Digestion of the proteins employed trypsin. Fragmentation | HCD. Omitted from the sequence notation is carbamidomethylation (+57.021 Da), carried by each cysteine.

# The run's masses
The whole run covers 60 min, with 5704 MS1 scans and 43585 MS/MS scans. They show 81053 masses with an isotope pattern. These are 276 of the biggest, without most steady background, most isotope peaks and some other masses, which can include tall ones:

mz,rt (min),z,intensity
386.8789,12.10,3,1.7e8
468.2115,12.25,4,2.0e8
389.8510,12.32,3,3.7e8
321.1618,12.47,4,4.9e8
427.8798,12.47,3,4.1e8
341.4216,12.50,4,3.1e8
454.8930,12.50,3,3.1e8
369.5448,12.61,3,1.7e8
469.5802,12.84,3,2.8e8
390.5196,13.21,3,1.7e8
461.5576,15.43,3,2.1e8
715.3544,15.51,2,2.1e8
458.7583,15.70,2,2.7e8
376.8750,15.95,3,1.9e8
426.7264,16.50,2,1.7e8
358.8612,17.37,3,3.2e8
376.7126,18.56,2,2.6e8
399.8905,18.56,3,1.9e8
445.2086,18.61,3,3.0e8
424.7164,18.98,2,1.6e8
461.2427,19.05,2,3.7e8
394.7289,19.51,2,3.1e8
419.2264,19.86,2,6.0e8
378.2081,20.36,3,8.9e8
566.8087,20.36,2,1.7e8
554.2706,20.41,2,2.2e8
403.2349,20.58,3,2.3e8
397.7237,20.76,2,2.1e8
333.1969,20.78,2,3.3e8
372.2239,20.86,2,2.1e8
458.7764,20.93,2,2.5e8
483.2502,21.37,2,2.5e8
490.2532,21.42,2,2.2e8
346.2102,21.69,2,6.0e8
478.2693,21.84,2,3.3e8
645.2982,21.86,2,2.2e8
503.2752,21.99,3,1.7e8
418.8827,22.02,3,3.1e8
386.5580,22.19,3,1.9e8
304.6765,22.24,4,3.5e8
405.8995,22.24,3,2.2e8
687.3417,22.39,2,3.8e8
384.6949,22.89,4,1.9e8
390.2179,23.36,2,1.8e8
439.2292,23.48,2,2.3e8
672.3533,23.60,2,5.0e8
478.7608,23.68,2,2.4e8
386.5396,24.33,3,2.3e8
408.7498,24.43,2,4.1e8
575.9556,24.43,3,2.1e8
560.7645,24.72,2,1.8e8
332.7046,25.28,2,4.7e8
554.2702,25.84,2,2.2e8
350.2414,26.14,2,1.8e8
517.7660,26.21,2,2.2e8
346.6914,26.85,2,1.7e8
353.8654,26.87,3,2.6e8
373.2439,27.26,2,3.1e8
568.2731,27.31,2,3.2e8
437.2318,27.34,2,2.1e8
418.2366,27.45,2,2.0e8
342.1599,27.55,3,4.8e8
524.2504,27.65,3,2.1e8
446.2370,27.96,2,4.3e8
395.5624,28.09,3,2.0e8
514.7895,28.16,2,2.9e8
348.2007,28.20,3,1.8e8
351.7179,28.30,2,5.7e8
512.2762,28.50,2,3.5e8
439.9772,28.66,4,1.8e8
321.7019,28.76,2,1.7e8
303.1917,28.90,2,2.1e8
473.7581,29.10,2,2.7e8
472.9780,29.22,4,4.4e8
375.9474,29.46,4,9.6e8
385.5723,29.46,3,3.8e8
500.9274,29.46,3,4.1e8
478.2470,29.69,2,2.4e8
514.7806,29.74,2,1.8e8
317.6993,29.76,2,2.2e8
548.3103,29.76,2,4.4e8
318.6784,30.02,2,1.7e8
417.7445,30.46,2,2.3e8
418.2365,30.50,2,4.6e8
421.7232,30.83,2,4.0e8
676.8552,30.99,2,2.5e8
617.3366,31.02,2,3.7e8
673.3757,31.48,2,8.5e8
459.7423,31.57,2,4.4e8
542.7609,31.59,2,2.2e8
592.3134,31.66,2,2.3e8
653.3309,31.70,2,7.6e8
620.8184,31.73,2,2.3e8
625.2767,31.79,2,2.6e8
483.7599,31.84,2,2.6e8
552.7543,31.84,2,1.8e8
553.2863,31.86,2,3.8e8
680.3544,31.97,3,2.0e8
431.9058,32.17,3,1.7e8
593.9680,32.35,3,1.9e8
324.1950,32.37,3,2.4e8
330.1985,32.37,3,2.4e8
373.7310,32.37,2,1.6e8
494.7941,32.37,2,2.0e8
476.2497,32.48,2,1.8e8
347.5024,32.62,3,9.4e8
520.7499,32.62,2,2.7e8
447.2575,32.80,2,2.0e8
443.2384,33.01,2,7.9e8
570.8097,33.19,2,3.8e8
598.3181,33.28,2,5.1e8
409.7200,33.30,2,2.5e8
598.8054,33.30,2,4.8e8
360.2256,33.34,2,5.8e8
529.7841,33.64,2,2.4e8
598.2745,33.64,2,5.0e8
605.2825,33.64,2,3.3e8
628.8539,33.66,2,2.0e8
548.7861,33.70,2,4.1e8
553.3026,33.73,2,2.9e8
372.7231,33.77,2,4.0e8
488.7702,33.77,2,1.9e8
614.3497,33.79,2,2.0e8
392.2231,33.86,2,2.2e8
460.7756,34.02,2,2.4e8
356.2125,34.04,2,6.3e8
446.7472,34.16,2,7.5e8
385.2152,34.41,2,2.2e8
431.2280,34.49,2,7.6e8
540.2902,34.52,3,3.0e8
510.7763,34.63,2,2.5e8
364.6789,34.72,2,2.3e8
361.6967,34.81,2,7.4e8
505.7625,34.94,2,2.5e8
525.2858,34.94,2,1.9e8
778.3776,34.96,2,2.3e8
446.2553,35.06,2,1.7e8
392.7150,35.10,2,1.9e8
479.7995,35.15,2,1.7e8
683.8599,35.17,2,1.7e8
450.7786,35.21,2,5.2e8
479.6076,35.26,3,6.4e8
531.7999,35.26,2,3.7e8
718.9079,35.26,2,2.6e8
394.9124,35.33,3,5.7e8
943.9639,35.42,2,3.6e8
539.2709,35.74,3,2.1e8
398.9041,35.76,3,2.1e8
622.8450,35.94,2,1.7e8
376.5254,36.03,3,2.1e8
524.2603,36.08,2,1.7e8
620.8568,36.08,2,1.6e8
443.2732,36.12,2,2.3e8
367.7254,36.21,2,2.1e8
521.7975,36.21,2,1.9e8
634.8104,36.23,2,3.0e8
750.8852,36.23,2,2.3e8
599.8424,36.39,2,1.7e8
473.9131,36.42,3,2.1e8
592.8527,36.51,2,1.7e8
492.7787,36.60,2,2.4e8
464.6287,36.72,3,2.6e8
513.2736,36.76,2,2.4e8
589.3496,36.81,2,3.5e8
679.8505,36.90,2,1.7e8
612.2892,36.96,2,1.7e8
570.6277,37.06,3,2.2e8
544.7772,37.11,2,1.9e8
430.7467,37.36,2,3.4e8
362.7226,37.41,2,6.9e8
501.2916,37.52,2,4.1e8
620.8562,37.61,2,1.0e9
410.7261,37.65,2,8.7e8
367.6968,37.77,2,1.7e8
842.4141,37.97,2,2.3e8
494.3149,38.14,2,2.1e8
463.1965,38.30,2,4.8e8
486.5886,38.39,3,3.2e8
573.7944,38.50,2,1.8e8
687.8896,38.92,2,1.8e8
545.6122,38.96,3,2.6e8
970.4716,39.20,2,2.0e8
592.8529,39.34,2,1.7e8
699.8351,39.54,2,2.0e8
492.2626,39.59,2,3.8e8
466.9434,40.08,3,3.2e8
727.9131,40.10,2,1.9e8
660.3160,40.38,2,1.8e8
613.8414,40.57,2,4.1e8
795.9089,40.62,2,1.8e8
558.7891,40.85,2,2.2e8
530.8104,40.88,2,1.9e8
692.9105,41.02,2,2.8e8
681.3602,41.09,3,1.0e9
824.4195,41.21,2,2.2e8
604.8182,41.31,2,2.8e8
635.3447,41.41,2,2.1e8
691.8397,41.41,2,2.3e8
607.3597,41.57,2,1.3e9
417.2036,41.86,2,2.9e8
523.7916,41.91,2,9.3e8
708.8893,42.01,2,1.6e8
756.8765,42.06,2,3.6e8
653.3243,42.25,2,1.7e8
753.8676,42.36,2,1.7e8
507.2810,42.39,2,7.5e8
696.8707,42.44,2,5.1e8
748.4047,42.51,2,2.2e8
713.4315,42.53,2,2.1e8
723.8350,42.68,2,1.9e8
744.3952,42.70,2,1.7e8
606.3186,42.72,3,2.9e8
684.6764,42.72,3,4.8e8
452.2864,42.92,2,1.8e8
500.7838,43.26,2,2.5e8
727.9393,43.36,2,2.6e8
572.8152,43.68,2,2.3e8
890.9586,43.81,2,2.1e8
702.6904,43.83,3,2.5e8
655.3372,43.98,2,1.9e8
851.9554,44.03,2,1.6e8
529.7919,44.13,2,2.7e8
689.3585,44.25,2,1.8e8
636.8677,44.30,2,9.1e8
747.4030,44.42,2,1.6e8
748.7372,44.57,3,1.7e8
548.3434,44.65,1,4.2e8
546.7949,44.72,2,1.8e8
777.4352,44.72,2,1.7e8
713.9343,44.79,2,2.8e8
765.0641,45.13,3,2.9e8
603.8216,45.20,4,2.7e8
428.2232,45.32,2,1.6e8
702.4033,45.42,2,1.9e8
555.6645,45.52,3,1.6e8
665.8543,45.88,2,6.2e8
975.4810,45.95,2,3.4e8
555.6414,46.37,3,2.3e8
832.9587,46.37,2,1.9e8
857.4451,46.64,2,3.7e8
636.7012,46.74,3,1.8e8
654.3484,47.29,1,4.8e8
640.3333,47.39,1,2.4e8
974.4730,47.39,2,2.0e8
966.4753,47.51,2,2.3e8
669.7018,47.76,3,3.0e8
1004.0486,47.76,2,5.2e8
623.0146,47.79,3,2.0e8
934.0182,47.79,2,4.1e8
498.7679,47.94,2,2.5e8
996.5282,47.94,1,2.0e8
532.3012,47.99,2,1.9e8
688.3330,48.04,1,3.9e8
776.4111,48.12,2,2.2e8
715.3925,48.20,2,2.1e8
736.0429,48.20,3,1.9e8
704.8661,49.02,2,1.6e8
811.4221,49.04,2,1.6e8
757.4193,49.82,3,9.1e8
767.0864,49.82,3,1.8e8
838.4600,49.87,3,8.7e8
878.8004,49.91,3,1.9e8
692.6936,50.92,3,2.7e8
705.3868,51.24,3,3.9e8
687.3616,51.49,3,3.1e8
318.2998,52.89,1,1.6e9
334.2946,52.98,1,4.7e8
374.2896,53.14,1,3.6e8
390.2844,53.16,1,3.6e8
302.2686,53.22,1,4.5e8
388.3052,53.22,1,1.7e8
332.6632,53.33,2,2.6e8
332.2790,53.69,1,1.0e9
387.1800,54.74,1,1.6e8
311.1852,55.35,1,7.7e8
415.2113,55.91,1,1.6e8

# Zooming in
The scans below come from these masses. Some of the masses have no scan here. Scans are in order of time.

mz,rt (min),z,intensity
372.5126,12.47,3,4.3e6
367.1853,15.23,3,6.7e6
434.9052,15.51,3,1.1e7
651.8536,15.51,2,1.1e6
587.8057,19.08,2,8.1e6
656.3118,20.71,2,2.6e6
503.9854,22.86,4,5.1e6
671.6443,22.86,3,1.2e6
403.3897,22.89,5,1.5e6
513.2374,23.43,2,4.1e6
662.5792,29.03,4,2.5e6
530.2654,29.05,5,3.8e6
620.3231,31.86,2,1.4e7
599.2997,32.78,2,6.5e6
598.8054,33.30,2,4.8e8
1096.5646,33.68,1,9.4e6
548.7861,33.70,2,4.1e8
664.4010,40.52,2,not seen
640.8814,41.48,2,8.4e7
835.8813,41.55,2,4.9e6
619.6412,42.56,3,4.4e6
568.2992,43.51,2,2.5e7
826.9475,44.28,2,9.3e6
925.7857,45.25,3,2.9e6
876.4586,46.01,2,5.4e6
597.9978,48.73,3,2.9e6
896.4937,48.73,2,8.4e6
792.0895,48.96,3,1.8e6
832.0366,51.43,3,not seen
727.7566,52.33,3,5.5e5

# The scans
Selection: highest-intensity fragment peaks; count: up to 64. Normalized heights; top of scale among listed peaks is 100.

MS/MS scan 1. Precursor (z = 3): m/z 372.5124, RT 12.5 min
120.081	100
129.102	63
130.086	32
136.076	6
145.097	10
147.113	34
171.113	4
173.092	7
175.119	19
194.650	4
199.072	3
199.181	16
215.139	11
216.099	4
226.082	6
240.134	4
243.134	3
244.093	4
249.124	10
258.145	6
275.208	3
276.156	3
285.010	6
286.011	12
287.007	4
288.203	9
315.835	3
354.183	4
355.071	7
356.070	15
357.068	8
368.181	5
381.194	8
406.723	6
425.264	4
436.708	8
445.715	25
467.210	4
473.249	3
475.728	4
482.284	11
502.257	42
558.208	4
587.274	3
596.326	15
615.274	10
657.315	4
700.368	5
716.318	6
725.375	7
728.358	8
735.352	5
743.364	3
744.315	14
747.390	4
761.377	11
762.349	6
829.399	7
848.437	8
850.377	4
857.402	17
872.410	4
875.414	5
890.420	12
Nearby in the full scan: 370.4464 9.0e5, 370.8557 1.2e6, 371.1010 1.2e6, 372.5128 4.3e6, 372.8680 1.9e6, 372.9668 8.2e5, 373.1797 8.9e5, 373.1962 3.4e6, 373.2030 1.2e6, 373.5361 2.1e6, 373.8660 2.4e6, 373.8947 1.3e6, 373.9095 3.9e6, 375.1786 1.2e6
Match: FENENGHIR [90%]
Explained peaks: immonium F at 120.081, y1 at 175.119, a2 at 249.124, y2 at 288.203, y6-H2O++ at 354.183, y3 at 425.264, y8-H2O++ at 475.728, y4 at 482.284, y5 at 596.326, y6 at 725.375

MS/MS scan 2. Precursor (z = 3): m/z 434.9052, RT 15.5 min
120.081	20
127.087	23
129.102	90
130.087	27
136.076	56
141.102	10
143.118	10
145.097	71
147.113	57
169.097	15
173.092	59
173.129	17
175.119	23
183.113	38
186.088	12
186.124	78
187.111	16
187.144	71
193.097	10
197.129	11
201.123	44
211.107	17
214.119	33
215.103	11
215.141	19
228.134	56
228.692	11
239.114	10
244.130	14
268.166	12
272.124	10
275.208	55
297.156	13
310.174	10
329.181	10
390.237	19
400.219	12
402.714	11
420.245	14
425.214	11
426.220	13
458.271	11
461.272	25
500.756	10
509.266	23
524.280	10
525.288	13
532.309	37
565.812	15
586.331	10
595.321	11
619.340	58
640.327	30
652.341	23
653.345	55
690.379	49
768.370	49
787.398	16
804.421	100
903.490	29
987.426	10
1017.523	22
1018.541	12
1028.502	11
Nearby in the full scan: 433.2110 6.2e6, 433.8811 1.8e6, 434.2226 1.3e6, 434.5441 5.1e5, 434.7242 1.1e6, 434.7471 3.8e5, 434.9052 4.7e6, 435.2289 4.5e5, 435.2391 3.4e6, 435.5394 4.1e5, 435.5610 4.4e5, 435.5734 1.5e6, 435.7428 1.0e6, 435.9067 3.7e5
Match: ATINVNASAADKK [99%]
Explained peaks: y1-H2O at 129.102, y1-NH3 at 130.087, a2 at 145.097, y1 at 147.113, b2 at 173.092, int. NA at 186.088, int. NV-CO at 186.124, int. TI-CO at 187.144, int. TI-H2O at 197.129, int. NV at 214.119, int. TI at 215.141, int. IN at 228.134, int. DK at 244.130, b3-H2O at 268.166, y2 at 275.208, y6++ at 310.174, int. TIN at 329.181, y3 at 390.237, b4 at 400.219, y8++ at 402.714, y4 at 461.272, y10-NH3++ at 500.756, y10++ at 509.266, y5 at 532.309, y11++ at 565.812, b6-H2O at 595.321, y6 at 619.340, y7 at 690.379, y8-NH3 at 787.398, y8 at 804.421, y9 at 903.490, y10 at 1017.523, b11 at 1028.502

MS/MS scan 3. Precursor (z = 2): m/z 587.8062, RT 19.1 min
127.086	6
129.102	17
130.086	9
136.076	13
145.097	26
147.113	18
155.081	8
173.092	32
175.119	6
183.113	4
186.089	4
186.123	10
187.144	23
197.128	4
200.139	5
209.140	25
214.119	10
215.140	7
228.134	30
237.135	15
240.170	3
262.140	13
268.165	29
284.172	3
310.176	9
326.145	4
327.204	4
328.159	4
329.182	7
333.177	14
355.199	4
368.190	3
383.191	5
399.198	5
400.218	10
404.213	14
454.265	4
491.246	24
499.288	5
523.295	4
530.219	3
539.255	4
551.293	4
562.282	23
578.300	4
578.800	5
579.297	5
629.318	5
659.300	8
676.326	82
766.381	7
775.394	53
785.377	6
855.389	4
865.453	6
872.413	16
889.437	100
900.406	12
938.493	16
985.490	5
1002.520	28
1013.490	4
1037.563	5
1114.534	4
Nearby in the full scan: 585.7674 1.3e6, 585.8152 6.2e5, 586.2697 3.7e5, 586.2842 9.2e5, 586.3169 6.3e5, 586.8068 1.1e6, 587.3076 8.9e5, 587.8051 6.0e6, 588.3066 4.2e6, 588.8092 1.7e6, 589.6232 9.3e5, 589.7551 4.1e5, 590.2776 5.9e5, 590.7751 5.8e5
Relative to scan 2, this peptide measures about 128.10 Da lighter. The peaks in common include scan 2's b2, b4 and y1. Shifted by that mass: scan 2's y3 to 262.140 (y2 here), y4 to 333.177 (y3 here), y5 to 404.213 (y4 here), y6 to 491.246 (y5 here), y7 to 562.282 (y6 here).
Match: ATINVNASAADK [99%]
Explained peaks: y1-H2O at 129.102, y1-NH3 at 130.086, a2 at 145.097, y1 at 147.113, b2-H2O at 155.081, b2 at 173.092, int. NA at 186.089, int. NV-CO at 186.123, int. TI-CO at 187.144, int. TI-H2O at 197.128, int. IN-CO at 200.139, int. NV at 214.119, int. TI at 215.140, int. IN at 228.134, y2 at 262.140, b3-H2O at 268.165, int. INV at 327.204, int. NVN at 328.159, int. TIN at 329.182, y3 at 333.177, b4-NH3 at 383.191, int. NVNA at 399.198, b4 at 400.218, y4 at 404.213, y5 at 491.246, b5 at 499.288, y6 at 562.282, precursor-H2O++ at 578.800, precursor-NH3++ at 579.297, y7-NH3 at 659.300, y7 at 676.326, y8 at 775.394, y9-NH3 at 872.413, y9 at 889.437, y10-NH3 at 985.490, y10 at 1002.520

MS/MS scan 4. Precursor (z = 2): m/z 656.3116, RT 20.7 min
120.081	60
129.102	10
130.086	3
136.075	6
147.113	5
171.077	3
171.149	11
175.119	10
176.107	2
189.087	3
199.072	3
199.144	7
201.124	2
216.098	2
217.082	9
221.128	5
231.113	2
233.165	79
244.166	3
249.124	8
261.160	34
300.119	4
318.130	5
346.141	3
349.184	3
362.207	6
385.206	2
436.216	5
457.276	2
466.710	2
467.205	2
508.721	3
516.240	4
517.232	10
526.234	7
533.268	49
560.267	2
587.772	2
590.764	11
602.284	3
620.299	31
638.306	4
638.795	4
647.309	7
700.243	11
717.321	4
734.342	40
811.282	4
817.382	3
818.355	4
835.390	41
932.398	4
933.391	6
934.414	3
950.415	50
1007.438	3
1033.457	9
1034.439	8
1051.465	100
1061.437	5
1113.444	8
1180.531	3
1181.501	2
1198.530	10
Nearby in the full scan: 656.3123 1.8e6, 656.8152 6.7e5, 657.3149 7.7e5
Match: LFTDTNSPSSSR [99%]
Explained peaks: immonium F at 120.081, y1 at 175.119, int. TD-CO at 189.087, int. TD-H2O at 199.072, int. TN at 216.098, int. TD at 217.082, int. FT-CO at 221.128, int. FT-H2O at 231.113, a2 at 233.165, int. FT at 249.124, b2 at 261.160, int. TDT-H2O at 300.119, int. TDT at 318.130, y3 at 349.184, b3 at 362.207, y4 at 436.216, y9-H2O++ at 466.710, y5-NH3 at 516.240, y10-H2O++ at 517.232, y10++ at 526.234, y5 at 533.268, b5-H2O at 560.267, y11-H2O++ at 590.764, y6-H2O at 602.284, y6 at 620.299, precursor-H2O++ at 647.309, y7-NH3 at 717.321, y7 at 734.342, y8-H2O at 817.382, y8 at 835.390, y9-H2O at 932.398, y9-NH3 at 933.391, y9 at 950.415, y10-NH3 at 1034.439, y10 at 1051.465, y11-H2O at 1180.531, y11-NH3 at 1181.501, y11 at 1198.530

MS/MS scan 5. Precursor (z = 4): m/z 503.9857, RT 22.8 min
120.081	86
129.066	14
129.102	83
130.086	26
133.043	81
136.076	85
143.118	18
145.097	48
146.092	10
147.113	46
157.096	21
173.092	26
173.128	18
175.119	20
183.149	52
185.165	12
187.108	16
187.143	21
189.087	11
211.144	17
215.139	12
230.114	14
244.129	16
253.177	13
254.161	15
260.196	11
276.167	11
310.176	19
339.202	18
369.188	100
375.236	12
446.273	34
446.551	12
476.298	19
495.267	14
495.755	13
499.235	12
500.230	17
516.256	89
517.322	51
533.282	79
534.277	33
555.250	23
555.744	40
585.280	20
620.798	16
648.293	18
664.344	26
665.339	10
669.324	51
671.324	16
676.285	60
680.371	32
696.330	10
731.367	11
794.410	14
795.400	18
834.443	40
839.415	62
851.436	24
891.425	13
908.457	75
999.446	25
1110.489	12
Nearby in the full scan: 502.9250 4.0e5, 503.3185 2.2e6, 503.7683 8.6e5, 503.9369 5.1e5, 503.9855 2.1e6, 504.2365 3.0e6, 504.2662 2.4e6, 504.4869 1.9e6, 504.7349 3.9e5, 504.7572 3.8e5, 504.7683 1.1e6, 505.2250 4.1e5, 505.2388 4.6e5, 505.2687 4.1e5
Match: RPDFCPLQCPAHSHYK [99%]
Explained peaks: immonium F at 120.081, y1-H2O at 129.102, y1-NH3 at 130.086, immonium C(cam) at 133.043, immonium Y at 136.076, y1 at 147.113, int. PL-CO at 183.149, int. PL at 211.144, b2 at 254.161, y2 at 310.176, int. PLQ at 339.202, b3 at 369.188, y11+++ at 446.551, int. CPLQ at 499.235, y8++ at 500.230, b4 at 516.256, y9-H2O++ at 555.250, y9-NH3++ at 555.744, y10++ at 620.798, a5 at 648.293, y11++ at 669.324, y5 at 671.324, b5 at 676.285, y7 at 839.415, y8 at 999.446

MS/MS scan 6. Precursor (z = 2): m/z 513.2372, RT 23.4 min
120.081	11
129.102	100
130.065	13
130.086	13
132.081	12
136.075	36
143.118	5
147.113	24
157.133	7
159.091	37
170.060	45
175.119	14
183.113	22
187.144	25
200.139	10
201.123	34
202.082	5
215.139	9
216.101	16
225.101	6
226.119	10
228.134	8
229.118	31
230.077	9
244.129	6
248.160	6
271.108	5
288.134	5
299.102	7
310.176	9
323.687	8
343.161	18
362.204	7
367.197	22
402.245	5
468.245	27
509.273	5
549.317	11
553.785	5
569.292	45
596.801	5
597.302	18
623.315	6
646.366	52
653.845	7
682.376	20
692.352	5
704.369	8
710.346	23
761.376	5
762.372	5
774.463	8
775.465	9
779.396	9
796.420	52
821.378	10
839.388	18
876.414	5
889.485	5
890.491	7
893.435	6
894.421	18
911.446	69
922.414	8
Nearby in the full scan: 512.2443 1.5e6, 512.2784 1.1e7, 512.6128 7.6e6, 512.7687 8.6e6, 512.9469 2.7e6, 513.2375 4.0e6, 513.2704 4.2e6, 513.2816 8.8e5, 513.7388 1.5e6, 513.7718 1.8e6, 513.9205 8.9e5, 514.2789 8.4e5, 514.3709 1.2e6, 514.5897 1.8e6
Match: WESNFNTK [99%]
Explained peaks: immonium F at 120.081, y1-H2O at 129.102, y1-NH3 at 130.086, y1 at 147.113, immonium W at 159.091, y2 at 248.160, a2 at 288.134, y3 at 362.204, y4 at 509.273, y5 at 623.315, y6 at 710.346, y7-H2O at 821.378, y7 at 839.388
Probable co-eluting peptide: KTISSEDKPFNLR, 3+, precursor 512.28. Ions: y1 at 175.119, y3 at 402.245, y4 at 549.317, y5 at 646.366, y6 at 774.463, y7 at 889.485

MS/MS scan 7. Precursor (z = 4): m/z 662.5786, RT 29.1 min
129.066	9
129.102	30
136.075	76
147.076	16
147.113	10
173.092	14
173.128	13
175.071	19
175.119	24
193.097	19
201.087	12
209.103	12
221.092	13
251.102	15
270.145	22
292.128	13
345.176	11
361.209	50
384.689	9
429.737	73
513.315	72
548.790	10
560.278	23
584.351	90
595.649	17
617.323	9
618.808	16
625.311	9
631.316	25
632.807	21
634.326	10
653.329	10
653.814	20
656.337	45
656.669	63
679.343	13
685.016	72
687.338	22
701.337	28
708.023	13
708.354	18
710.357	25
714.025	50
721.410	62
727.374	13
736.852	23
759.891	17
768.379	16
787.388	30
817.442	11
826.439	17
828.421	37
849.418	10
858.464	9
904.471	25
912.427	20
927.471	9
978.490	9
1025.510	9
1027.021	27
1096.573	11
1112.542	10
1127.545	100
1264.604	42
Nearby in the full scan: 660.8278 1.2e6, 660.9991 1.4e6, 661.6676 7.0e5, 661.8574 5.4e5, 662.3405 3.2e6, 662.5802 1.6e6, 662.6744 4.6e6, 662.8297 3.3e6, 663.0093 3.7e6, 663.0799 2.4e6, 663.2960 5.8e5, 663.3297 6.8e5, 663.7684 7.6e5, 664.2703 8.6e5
Match: SSLGYSPSNVHVIGHSLGSHAAGEAGR [99%]
Explained peaks: immonium Y at 136.075, a2 at 147.076, b2 at 175.071, y1 at 175.119, b3-H2O at 270.145, b4 at 345.176, y8++ at 384.689, y6 at 560.278, y7 at 631.316, int. PSNVHV at 634.326, y14++ at 653.814, y21+++ at 685.016, y15++ at 710.357, y22+++ at 714.025, y16++ at 759.891, y8 at 768.379, y24+++ at 787.388, y17++ at 828.421, y10 at 912.427, y20++ at 978.490, y11 at 1025.510, y21++ at 1027.021, y12 at 1112.542

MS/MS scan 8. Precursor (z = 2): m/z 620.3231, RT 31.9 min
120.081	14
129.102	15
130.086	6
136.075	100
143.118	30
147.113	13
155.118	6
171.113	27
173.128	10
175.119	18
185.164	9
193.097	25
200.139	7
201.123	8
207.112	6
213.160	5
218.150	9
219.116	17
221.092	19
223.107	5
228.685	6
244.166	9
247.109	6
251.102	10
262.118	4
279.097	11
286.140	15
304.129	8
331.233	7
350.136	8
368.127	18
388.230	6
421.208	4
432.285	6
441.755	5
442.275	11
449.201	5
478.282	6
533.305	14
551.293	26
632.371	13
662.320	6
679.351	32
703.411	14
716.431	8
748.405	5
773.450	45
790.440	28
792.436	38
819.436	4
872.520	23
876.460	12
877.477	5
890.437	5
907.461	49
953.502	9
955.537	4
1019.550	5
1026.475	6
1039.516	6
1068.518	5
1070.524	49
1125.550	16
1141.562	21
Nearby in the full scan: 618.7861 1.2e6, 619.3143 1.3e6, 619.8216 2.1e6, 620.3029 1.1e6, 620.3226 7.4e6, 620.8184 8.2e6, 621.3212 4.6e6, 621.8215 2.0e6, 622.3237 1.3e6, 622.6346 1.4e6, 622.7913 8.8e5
Match: IGDYSAVSASLR as its M+1 isotope [99%]
Explained peaks: immonium Y at 136.075, a2 at 143.118, b2 at 171.113, y1 at 175.119, b3 at 286.140, a4 at 421.208, b4 at 449.201, y5 at 533.305, y6 at 632.371, y7 at 703.411, y8 at 790.440, y9 at 953.502, y11 at 1125.550

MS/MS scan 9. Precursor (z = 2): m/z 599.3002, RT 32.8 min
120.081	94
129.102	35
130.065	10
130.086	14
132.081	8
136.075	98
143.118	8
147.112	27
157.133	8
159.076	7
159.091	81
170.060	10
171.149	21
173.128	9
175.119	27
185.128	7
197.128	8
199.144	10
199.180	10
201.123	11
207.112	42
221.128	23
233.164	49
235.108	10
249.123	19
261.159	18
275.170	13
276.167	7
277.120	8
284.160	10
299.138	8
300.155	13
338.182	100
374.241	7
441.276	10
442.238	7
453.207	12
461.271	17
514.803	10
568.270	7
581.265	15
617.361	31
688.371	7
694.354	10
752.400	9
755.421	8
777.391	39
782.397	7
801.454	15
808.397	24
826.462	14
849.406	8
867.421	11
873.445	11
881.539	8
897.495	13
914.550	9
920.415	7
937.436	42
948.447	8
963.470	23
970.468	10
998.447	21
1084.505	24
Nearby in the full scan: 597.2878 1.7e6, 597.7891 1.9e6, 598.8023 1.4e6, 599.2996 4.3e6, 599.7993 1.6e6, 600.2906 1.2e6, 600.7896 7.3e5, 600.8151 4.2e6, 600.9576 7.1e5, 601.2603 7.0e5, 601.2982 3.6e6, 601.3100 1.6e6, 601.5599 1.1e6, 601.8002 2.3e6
Match: IFENLQN[Deamidated]YR [50%]; LFENLQN[Deamidated]YR [50%]
Mass alone cannot separate the I and L versions.
Explained peaks for the leading candidate: immonium F at 120.081, immonium Y at 136.075, y1 at 175.119, a2 at 233.164, int. FE-CO at 249.123, b2 at 261.159, int. FE at 277.120, y2 at 338.182, y3 at 453.207, y4 at 581.265, y5 at 694.354, y6 at 808.397, y7-NH3 at 920.415, y7 at 937.436, y8 at 1084.505

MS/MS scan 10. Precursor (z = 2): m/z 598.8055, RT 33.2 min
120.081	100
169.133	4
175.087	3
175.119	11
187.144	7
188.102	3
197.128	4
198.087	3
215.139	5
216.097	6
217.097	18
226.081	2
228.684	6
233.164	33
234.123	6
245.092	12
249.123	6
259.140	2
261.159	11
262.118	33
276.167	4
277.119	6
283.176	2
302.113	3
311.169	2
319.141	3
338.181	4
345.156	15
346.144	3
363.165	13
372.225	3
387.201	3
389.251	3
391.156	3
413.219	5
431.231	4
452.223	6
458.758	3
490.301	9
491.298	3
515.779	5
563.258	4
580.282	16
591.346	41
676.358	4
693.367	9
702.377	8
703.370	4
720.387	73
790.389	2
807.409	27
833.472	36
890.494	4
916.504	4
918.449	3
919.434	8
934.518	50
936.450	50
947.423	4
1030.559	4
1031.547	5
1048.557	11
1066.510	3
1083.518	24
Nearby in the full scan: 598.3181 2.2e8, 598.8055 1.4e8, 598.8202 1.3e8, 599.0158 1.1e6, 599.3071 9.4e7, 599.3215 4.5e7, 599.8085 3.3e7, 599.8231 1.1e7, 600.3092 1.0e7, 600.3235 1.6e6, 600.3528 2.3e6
Match: IFENLQNYR [50%]; LFENLQNYR [50%]
Mass alone cannot separate the I and L versions.
Explained peaks for the leading candidate: immonium F at 120.081, y1 at 175.119, a2 at 233.164, int. FE-CO at 249.123, b2 at 261.159, int. FE at 277.119, y2 at 338.181, y3 at 452.223, y4-NH3 at 563.258, y4 at 580.282, y5 at 693.367, y6-NH3 at 790.389, y6 at 807.409, y7 at 936.450, y8 at 1083.518

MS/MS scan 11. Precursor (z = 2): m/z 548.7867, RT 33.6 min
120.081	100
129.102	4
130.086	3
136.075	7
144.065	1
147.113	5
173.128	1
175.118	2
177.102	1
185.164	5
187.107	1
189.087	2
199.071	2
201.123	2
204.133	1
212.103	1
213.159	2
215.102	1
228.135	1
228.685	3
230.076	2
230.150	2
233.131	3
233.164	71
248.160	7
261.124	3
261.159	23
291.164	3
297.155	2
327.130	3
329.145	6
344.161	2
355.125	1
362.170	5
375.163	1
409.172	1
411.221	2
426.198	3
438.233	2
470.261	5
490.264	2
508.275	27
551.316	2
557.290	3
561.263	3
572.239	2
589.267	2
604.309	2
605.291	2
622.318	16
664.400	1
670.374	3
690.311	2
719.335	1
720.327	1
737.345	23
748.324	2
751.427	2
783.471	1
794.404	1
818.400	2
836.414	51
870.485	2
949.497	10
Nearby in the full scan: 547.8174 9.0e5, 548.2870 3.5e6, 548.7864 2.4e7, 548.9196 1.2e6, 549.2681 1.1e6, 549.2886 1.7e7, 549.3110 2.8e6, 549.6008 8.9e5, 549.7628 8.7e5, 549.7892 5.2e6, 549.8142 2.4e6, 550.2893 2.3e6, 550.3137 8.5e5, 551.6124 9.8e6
Match: FLVDNPYTK [99%]
Explained peaks: immonium F at 120.081, y1-H2O at 129.102, y1-NH3 at 130.086, immonium Y at 136.075, y1 at 147.113, int. LV-CO at 185.164, int. VD-CO at 187.107, int. NP at 212.103, int. LV at 213.159, int. VD at 215.102, int. DN at 230.076, y2-H2O at 230.150, a2 at 233.164, y2 at 248.160, int. PY at 261.124, b2 at 261.159, int. DNP at 327.130, int. VDN at 329.145, int. PYT-H2O at 344.161, int. PYT at 362.170, int. NPY at 375.163, y3 at 411.221, int. VDNP at 426.198, y4-H2O at 490.264, y4 at 508.275, y5-H2O at 604.309, y5-NH3 at 605.291, y5 at 622.318, y6-H2O at 719.335, y6 at 737.345, y7-H2O at 818.400, y7 at 836.414, y8 at 949.497

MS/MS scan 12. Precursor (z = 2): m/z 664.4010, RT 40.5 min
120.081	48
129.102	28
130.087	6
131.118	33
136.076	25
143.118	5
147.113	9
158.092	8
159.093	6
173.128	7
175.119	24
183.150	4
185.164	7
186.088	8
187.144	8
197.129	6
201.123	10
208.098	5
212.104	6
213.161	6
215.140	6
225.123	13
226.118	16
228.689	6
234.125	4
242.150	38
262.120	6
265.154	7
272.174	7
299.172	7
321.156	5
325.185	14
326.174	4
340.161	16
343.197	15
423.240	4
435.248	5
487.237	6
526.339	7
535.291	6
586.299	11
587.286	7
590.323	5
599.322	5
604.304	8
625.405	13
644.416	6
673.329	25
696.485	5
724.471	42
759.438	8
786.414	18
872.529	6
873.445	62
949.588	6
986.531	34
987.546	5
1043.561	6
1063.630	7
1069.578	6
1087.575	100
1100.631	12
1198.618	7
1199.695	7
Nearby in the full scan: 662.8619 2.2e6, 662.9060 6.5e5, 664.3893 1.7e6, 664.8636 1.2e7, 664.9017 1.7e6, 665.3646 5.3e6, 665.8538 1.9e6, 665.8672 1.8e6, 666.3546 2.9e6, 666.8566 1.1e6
Match: KVDLLDGVSIIR [90%]
Explained peaks: y1-NH3 at 158.092, y1 at 175.119, b3-H2O at 325.185, b3-NH3 at 326.174, b3 at 343.197, y6 at 644.416, y7 at 759.438, y8 at 872.529, y10 at 1100.631, y11 at 1199.695

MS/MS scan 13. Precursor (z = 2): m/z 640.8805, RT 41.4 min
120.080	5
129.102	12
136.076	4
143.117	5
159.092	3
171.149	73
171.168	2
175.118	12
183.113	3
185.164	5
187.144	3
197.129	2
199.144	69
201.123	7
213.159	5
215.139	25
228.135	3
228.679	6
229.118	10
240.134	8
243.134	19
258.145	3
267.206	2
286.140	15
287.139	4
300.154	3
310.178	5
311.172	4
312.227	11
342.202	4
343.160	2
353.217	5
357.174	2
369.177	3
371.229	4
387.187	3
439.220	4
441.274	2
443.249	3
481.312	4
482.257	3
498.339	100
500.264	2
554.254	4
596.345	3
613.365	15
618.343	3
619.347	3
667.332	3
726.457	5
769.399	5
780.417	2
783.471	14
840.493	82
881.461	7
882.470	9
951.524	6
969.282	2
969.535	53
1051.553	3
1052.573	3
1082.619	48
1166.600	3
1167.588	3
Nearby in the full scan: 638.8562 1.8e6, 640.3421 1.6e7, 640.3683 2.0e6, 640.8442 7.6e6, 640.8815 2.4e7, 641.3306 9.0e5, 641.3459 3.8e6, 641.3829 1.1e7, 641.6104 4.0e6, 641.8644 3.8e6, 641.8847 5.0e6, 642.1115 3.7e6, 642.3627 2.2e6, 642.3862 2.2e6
Match: VVLEGGIDPLLR [99%]
Explained peaks: a2 at 171.149, y1 at 175.118, int. VL-CO at 185.164, b2 at 199.144, int. ID-CO at 201.123, int. VL at 213.159, int. LE-CO at 215.139, int. GGI at 228.135, int. ID at 229.118, int. LE at 243.134, int. GID at 286.140, int. LEG at 300.154, b3 at 312.227, int. VLE at 342.202, int. GGID at 343.160, int. LEGG at 357.174, b4 at 441.274, y4-NH3 at 481.312, y4 at 498.339, y5-NH3 at 596.345, y5 at 613.365, y6 at 726.457, y7 at 783.471, y8 at 840.493, y9-H2O at 951.524, y9 at 969.535, y10 at 1082.619

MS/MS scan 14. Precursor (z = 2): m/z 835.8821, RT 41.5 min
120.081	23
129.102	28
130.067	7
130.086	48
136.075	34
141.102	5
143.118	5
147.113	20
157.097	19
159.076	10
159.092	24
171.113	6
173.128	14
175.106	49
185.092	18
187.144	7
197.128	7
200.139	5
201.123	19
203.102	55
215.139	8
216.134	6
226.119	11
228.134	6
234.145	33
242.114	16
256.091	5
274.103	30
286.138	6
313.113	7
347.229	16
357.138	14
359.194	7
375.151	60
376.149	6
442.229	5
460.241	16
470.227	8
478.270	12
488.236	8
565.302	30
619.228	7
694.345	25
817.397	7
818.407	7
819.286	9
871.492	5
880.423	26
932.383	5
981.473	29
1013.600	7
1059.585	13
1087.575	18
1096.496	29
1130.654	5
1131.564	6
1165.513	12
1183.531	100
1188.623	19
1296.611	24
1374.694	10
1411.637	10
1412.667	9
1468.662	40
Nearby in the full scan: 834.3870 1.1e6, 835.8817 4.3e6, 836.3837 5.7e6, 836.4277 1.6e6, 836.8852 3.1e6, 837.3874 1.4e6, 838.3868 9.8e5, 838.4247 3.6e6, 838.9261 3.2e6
Match: TTGDISDTWESMISK [99%]
Explained peaks: y1-H2O at 129.102, y1-NH3 at 130.086, y1 at 147.113, int. TG at 159.076, immonium W at 159.092, int. IS-CO at 173.128, a2 at 175.106, b2-H2O at 185.092, int. IS at 201.123, b2 at 203.102, y2-H2O at 216.134, y2 at 234.145, b3-H2O at 242.114, int. TGD-H2O at 256.091, int. TGD at 274.103, int. GDI at 286.138, y3 at 347.229, b4-H2O at 357.138, b4 at 375.151, a5 at 460.241, b5-H2O at 470.227, y4 at 478.270, b5 at 488.236, y5 at 565.302, y6 at 694.345, y7 at 880.423, y8 at 981.473, y9 at 1096.496, y10-H2O at 1165.513, y10 at 1183.531, y11 at 1296.611, y12 at 1411.637, y13 at 1468.662

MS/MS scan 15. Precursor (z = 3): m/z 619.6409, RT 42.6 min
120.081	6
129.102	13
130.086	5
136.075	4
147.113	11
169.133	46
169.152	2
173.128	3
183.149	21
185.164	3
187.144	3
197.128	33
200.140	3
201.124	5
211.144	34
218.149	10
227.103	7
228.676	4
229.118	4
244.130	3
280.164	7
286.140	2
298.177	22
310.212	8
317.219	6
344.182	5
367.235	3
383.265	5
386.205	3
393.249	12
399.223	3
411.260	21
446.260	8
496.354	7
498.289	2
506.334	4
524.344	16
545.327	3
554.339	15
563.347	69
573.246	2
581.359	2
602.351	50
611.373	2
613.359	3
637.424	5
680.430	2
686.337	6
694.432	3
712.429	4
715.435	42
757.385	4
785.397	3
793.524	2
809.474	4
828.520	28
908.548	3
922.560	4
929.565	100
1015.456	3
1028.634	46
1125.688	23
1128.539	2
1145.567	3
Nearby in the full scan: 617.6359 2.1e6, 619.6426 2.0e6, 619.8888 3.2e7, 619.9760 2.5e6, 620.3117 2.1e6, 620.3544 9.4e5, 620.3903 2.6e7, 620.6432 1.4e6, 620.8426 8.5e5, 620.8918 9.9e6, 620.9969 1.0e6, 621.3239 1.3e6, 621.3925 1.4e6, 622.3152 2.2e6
Match: KDVDDLVDDIKDAAPEV [90%]
Explained peaks: b2-NH3 at 227.103, y2-H2O at 229.118, b2 at 244.130, y3 at 344.182, b5 at 573.246, b6 at 686.337, b14++ at 757.385, b7 at 785.397, b9 at 1015.456, b10 at 1128.539

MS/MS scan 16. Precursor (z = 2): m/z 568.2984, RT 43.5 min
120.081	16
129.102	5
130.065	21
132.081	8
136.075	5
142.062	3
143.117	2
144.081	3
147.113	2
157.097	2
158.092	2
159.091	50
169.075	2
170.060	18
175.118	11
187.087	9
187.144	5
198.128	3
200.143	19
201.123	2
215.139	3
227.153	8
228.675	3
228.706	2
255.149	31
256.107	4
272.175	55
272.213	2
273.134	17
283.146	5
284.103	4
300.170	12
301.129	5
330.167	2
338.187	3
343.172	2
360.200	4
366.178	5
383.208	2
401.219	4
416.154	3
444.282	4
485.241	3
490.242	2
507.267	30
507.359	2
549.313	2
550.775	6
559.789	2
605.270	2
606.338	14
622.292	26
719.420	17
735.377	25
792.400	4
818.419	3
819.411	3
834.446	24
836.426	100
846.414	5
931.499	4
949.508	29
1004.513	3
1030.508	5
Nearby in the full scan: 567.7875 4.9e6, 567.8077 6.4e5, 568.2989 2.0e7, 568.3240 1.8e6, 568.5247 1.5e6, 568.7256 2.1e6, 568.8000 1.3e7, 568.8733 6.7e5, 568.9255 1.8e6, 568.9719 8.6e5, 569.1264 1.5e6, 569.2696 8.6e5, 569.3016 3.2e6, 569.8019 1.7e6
Match: WLTLDFNAR [99%]
Explained peaks: immonium F at 120.081, y1-NH3 at 158.092, immonium W at 159.091, y1 at 175.118, int. LT-CO at 187.144, int. LT at 215.139, a2 at 272.175, b2 at 300.170, int. TLD at 330.167, y3-NH3 at 343.172, y3 at 360.200, b3-H2O at 383.208, b3 at 401.219, y4-NH3 at 490.242, y4 at 507.267, precursor-NH3++ at 559.789, y5-NH3 at 605.270, y5 at 622.292, y6 at 735.377, y7-H2O at 818.419, y7 at 836.426, y8-H2O at 931.499, y8 at 949.508

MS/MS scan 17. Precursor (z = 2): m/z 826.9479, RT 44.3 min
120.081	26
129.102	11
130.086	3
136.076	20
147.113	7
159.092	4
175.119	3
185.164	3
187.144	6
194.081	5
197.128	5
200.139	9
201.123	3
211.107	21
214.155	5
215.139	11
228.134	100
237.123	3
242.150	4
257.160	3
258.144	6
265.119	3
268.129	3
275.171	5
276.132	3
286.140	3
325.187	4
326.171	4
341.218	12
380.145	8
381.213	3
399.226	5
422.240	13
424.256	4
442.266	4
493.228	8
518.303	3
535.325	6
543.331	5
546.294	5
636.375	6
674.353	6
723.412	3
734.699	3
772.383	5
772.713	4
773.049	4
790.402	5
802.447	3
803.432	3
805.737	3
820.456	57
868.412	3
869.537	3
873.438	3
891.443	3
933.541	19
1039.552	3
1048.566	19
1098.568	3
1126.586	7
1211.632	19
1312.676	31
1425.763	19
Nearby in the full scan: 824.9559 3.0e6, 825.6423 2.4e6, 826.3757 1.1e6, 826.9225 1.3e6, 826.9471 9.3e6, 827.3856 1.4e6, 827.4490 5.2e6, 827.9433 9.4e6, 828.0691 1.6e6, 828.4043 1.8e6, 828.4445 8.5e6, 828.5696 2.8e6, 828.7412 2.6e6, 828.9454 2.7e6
Match: VQITYDLPSTLFQK [99%]
Explained peaks: immonium F at 120.081, y1-H2O at 129.102, y1-NH3 at 130.086, immonium Y at 136.076, y1 at 147.113, int. IT-CO at 187.144, int. IT-H2O at 197.128, a2 at 200.139, b2-NH3 at 211.107, int. QI-CO at 214.155, int. IT at 215.139, b2 at 228.134, int. TY-CO at 237.123, int. QI at 242.150, y2-H2O at 257.160, y2-NH3 at 258.144, int. TY at 265.119, int. PST-H2O at 268.129, y2 at 275.171, int. FQ at 276.132, int. PST at 286.140, int. DLP at 326.171, b3 at 341.218, int. TYD at 380.145, int. LPST at 399.226, y3 at 422.240, b4-H2O at 424.256, b4 at 442.266, int. ITYD at 493.228, y4-NH3 at 518.303, y4 at 535.325, int. PSTLF at 546.294, y5 at 636.375, int. PSTLFQ at 674.353, y7-H2O at 802.447, y7-NH3 at 803.432, y7 at 820.456, y8 at 933.541, y9 at 1048.566, y10 at 1211.632, y11 at 1312.676, y12 at 1425.763

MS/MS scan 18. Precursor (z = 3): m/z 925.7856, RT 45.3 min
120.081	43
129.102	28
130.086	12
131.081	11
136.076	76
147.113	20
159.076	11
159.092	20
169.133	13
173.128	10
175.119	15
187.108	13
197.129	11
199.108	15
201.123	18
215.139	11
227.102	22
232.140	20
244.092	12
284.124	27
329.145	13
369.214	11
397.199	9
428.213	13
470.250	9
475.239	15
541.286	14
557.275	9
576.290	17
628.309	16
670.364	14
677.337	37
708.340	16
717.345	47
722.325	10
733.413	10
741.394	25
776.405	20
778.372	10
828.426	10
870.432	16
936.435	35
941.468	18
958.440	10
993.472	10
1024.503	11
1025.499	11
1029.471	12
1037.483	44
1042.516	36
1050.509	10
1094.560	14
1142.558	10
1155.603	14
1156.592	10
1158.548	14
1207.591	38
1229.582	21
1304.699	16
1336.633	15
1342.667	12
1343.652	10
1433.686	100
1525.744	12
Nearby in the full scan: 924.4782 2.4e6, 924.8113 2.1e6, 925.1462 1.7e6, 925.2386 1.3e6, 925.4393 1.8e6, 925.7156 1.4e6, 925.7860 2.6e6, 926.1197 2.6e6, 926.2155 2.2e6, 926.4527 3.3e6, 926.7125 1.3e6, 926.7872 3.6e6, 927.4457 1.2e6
Match: ISPVCLASSNEALPEGLTCVTTGWGR [99%]
Explained peaks: int. AS-CO at 131.081, int. AS at 159.076, immonium W at 159.092, int. PV-CO at 169.133, a2 at 173.128, y1 at 175.119, int. PV at 197.129, int. PE-CO at 199.108, b2 at 201.123, int. LT at 215.139, int. PE at 227.102, y2 at 232.140, int. NE at 244.092, int. PEG at 284.124, int. NEAL at 428.213, y4 at 475.239, b5 at 557.275, y5 at 576.290, int. PVCLAS at 628.309, b6 at 670.364, y6 at 677.337, y13-H2O++ at 708.340, y13++ at 717.345, b7 at 741.394, y7 at 776.405, b8 at 828.426, y8 at 936.435, y9 at 1037.483, b11 at 1158.548, y11 at 1207.591, b12 at 1229.582, y12 at 1336.633, b13 at 1342.667, y13 at 1433.686

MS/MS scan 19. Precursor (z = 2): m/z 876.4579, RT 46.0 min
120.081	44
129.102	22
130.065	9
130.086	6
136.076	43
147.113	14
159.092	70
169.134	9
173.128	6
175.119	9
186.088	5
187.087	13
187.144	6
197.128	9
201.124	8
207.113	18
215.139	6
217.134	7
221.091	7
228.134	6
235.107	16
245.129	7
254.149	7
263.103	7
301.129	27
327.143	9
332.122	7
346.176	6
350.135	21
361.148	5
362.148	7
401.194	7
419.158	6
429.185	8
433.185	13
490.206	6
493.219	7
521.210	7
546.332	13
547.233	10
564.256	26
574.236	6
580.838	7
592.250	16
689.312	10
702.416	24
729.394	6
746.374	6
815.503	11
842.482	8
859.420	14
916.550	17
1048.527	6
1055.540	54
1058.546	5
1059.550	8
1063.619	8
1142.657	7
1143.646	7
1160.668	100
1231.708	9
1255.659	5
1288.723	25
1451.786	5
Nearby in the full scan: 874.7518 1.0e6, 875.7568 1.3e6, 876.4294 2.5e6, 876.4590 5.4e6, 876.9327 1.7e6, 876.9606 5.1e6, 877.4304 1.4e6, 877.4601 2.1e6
Match: GGWYGAPFTLGVNLTAK [99%]
Explained peaks: immonium F at 120.081, y1-H2O at 129.102, y1-NH3 at 130.086, immonium Y at 136.076, y1 at 147.113, immonium W at 159.092, int. TL-CO at 187.144, int. TL-H2O at 197.128, y2-NH3 at 201.124, int. TL at 215.139, int. PF-CO at 217.134, int. YG at 221.091, int. NL at 228.134, int. PF at 245.129, b3 at 301.129, int. PFT at 346.176, a5 at 493.219, b5 at 521.210, y5 at 546.332, a6 at 564.256, b6-H2O at 574.236, y11++ at 580.838, b6 at 592.250, b7 at 689.312, y7 at 702.416, y8 at 815.503, y9 at 916.550, y10 at 1063.619, y11-H2O at 1142.657, y11-NH3 at 1143.646, y11 at 1160.668, y12 at 1231.708, y13 at 1288.723, y14 at 1451.786

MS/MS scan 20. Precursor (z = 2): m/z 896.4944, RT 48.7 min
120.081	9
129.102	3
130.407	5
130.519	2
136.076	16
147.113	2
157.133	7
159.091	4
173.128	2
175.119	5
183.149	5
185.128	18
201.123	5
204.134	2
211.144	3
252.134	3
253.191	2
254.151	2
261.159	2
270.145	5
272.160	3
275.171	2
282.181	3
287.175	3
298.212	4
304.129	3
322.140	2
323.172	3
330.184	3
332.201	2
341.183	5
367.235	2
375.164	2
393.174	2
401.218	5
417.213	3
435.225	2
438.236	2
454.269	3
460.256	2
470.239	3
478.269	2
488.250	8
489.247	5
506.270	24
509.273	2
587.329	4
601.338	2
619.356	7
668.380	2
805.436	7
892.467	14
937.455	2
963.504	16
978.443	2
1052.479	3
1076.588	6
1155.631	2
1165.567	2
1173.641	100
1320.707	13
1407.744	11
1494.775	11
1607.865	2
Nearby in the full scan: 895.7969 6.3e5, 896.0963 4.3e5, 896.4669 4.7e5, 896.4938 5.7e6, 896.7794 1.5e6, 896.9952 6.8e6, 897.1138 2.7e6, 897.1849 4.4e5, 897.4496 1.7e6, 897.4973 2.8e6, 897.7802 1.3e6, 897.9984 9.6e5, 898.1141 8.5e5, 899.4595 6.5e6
Match: IALSSFPIASWLPAYR [99%]
Explained peaks: immonium F at 120.081, immonium Y at 136.076, a2 at 157.133, immonium W at 159.091, int. LS-CO at 173.128, y1 at 175.119, int. PI-CO at 183.149, b2 at 185.128, int. LS at 201.123, int. PI at 211.144, int. ALS-H2O at 254.151, int. ALS at 272.160, int. PIA at 282.181, b3 at 298.212, int. SSF-H2O at 304.129, int. SSF at 322.140, b4-H2O at 367.235, int. LSSF at 435.225, b5-H2O at 454.269, y4-NH3 at 489.247, y4 at 506.270, y10++ at 587.329, b6-H2O at 601.338, int. PIASWL at 668.380, y6 at 805.436, y7 at 892.467, y8 at 963.504, y9 at 1076.588, b11-H2O at 1155.631, b11 at 1173.641, y11 at 1320.707, y12 at 1407.744, y13 at 1494.775, y14 at 1607.865

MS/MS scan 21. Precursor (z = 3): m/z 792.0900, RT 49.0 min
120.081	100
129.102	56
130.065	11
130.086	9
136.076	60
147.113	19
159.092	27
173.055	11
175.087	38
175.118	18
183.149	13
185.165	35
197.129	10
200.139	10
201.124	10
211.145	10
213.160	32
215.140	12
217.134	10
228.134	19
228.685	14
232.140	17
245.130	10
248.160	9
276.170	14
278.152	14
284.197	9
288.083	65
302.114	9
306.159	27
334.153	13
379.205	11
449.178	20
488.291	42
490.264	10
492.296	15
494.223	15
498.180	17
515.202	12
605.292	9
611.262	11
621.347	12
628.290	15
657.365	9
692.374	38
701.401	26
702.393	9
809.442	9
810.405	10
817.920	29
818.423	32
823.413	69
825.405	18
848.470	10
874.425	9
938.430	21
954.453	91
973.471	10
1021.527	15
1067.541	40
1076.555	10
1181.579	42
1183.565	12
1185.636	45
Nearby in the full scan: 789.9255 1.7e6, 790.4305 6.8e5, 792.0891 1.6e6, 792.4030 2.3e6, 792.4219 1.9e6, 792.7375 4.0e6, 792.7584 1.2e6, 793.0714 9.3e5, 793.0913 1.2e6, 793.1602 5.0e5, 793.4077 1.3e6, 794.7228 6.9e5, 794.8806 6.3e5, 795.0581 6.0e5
Match: VLAAYEYYLLVNNFGGVPIMK [50%]; VLAAYEYYLLVNNFGGVPLMK [50%]
Mass alone cannot separate the I and L versions.
Explained peaks for the leading candidate: immonium F at 120.081, y1-H2O at 129.102, y1-NH3 at 130.086, immonium Y at 136.076, y1 at 147.113, a2 at 185.165, b2 at 213.160, y2 at 278.152, b3 at 284.197, y4 at 488.291, y7 at 701.401, b7 at 810.405, y8 at 848.470, b8 at 973.471, y10 at 1076.555

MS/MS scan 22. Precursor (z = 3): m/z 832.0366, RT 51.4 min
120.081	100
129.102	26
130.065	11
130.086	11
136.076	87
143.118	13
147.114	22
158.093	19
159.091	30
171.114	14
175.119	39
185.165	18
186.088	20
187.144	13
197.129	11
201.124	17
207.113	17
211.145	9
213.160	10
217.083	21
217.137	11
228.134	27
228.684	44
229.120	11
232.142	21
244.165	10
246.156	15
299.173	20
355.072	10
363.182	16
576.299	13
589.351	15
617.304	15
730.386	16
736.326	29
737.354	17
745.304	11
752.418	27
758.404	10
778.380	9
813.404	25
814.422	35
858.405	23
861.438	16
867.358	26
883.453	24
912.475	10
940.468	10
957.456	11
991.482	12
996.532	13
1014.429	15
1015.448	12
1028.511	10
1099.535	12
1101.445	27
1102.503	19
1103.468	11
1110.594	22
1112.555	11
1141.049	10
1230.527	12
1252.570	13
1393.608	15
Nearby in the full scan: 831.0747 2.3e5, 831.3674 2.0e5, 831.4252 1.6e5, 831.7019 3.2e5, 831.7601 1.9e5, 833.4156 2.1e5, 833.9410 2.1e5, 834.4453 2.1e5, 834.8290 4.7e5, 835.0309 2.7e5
Match: TDADAEAALVAAYESFMCNVMGR as its M+2 isotope [99%]
Explained peaks: immonium F at 120.081, immonium Y at 136.076, y1-NH3 at 158.093, y1 at 175.119, b2 at 217.083, y2 at 232.142, y3 at 363.182, y5 at 576.299, y6 at 736.326, b8 at 745.304, y7 at 867.358, b10 at 957.456, y8 at 1014.429, b12 at 1099.535, y10 at 1230.527

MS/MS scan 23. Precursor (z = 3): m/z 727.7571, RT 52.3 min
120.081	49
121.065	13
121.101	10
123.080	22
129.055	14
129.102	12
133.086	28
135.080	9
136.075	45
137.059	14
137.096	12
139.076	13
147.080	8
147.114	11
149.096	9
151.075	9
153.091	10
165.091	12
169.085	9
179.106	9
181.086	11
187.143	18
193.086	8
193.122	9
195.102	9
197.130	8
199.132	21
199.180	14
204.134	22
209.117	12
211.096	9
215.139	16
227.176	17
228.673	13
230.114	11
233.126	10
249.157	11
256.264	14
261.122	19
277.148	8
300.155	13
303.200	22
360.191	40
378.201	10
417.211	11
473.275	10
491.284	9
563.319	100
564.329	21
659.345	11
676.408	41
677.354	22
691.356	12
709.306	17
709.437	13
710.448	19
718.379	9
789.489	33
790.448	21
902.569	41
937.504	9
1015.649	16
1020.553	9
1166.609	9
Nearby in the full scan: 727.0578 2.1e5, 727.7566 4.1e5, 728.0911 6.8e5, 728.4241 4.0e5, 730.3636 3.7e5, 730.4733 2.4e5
Match: ITYIGEIFTQILLLPYVGK [99%]
Explained peaks: immonium F at 120.081, y1-H2O at 129.102, immonium Y at 136.075, y1 at 147.114, a2 at 187.143, b2-H2O at 197.130, int. IL-CO at 199.180, y2 at 204.134, b2 at 215.139, int. IL at 227.176, int. TQ at 230.114, int. PY at 261.122, int. IGE at 300.155, y3 at 303.200, b3-H2O at 360.191, b3 at 378.201, int. PYVG at 417.211, b4-H2O at 473.275, b4 at 491.284, y5 at 563.319, b6-H2O at 659.345, y6 at 676.408, b6 at 677.354, y7 at 789.489, b7 at 790.448, y8 at 902.569, b8 at 937.504, y9 at 1015.649, b9-H2O at 1020.553, b10 at 1166.609

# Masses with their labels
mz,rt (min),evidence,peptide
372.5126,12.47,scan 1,FENENGHIR
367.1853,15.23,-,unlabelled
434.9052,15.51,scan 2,ATINVNASAADKK
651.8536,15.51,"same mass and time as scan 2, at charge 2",ATINVNASAADKK
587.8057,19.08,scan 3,ATINVNASAADK
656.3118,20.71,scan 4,LFTDTNSPSSSR
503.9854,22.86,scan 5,RPDFCPLQCPAHSHYK
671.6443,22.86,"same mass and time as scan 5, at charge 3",RPDFCPLQCPAHSHYK
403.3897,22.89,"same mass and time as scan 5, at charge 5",RPDFCPLQCPAHSHYK
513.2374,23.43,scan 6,WESNFNTK
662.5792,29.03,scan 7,SSLGYSPSNVHVIGHSLGSHAAGEAGR
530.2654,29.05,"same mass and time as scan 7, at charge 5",SSLGYSPSNVHVIGHSLGSHAAGEAGR
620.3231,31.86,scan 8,IGDYSAVSASLR as its M+1 isotope
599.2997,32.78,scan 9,IFENLQN[Deamidated]YR (I or L uncertain)
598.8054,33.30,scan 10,IFENLQNYR (I or L uncertain)
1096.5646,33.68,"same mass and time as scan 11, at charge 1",FLVDNPYTK
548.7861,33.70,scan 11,FLVDNPYTK
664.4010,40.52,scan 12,KVDLLDGVSIIR
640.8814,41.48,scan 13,VVLEGGIDPLLR
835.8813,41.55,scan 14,TTGDISDTWESMISK
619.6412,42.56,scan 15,KDVDDLVDDIKDAAPEV
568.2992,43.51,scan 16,WLTLDFNAR
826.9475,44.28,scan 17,VQITYDLPSTLFQK
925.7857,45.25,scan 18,ISPVCLASSNEALPEGLTCVTTGWGR
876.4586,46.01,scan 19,GGWYGAPFTLGVNLTAK
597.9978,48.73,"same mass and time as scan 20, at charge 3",IALSSFPIASWLPAYR
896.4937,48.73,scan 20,IALSSFPIASWLPAYR
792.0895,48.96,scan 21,VLAAYEYYLLVNNFGGVPIMK (I or L uncertain)
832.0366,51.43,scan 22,TDADAEAALVAAYESFMCNVMGR as its M+2 isotope
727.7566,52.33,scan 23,ITYIGEIFTQILLLPYVGK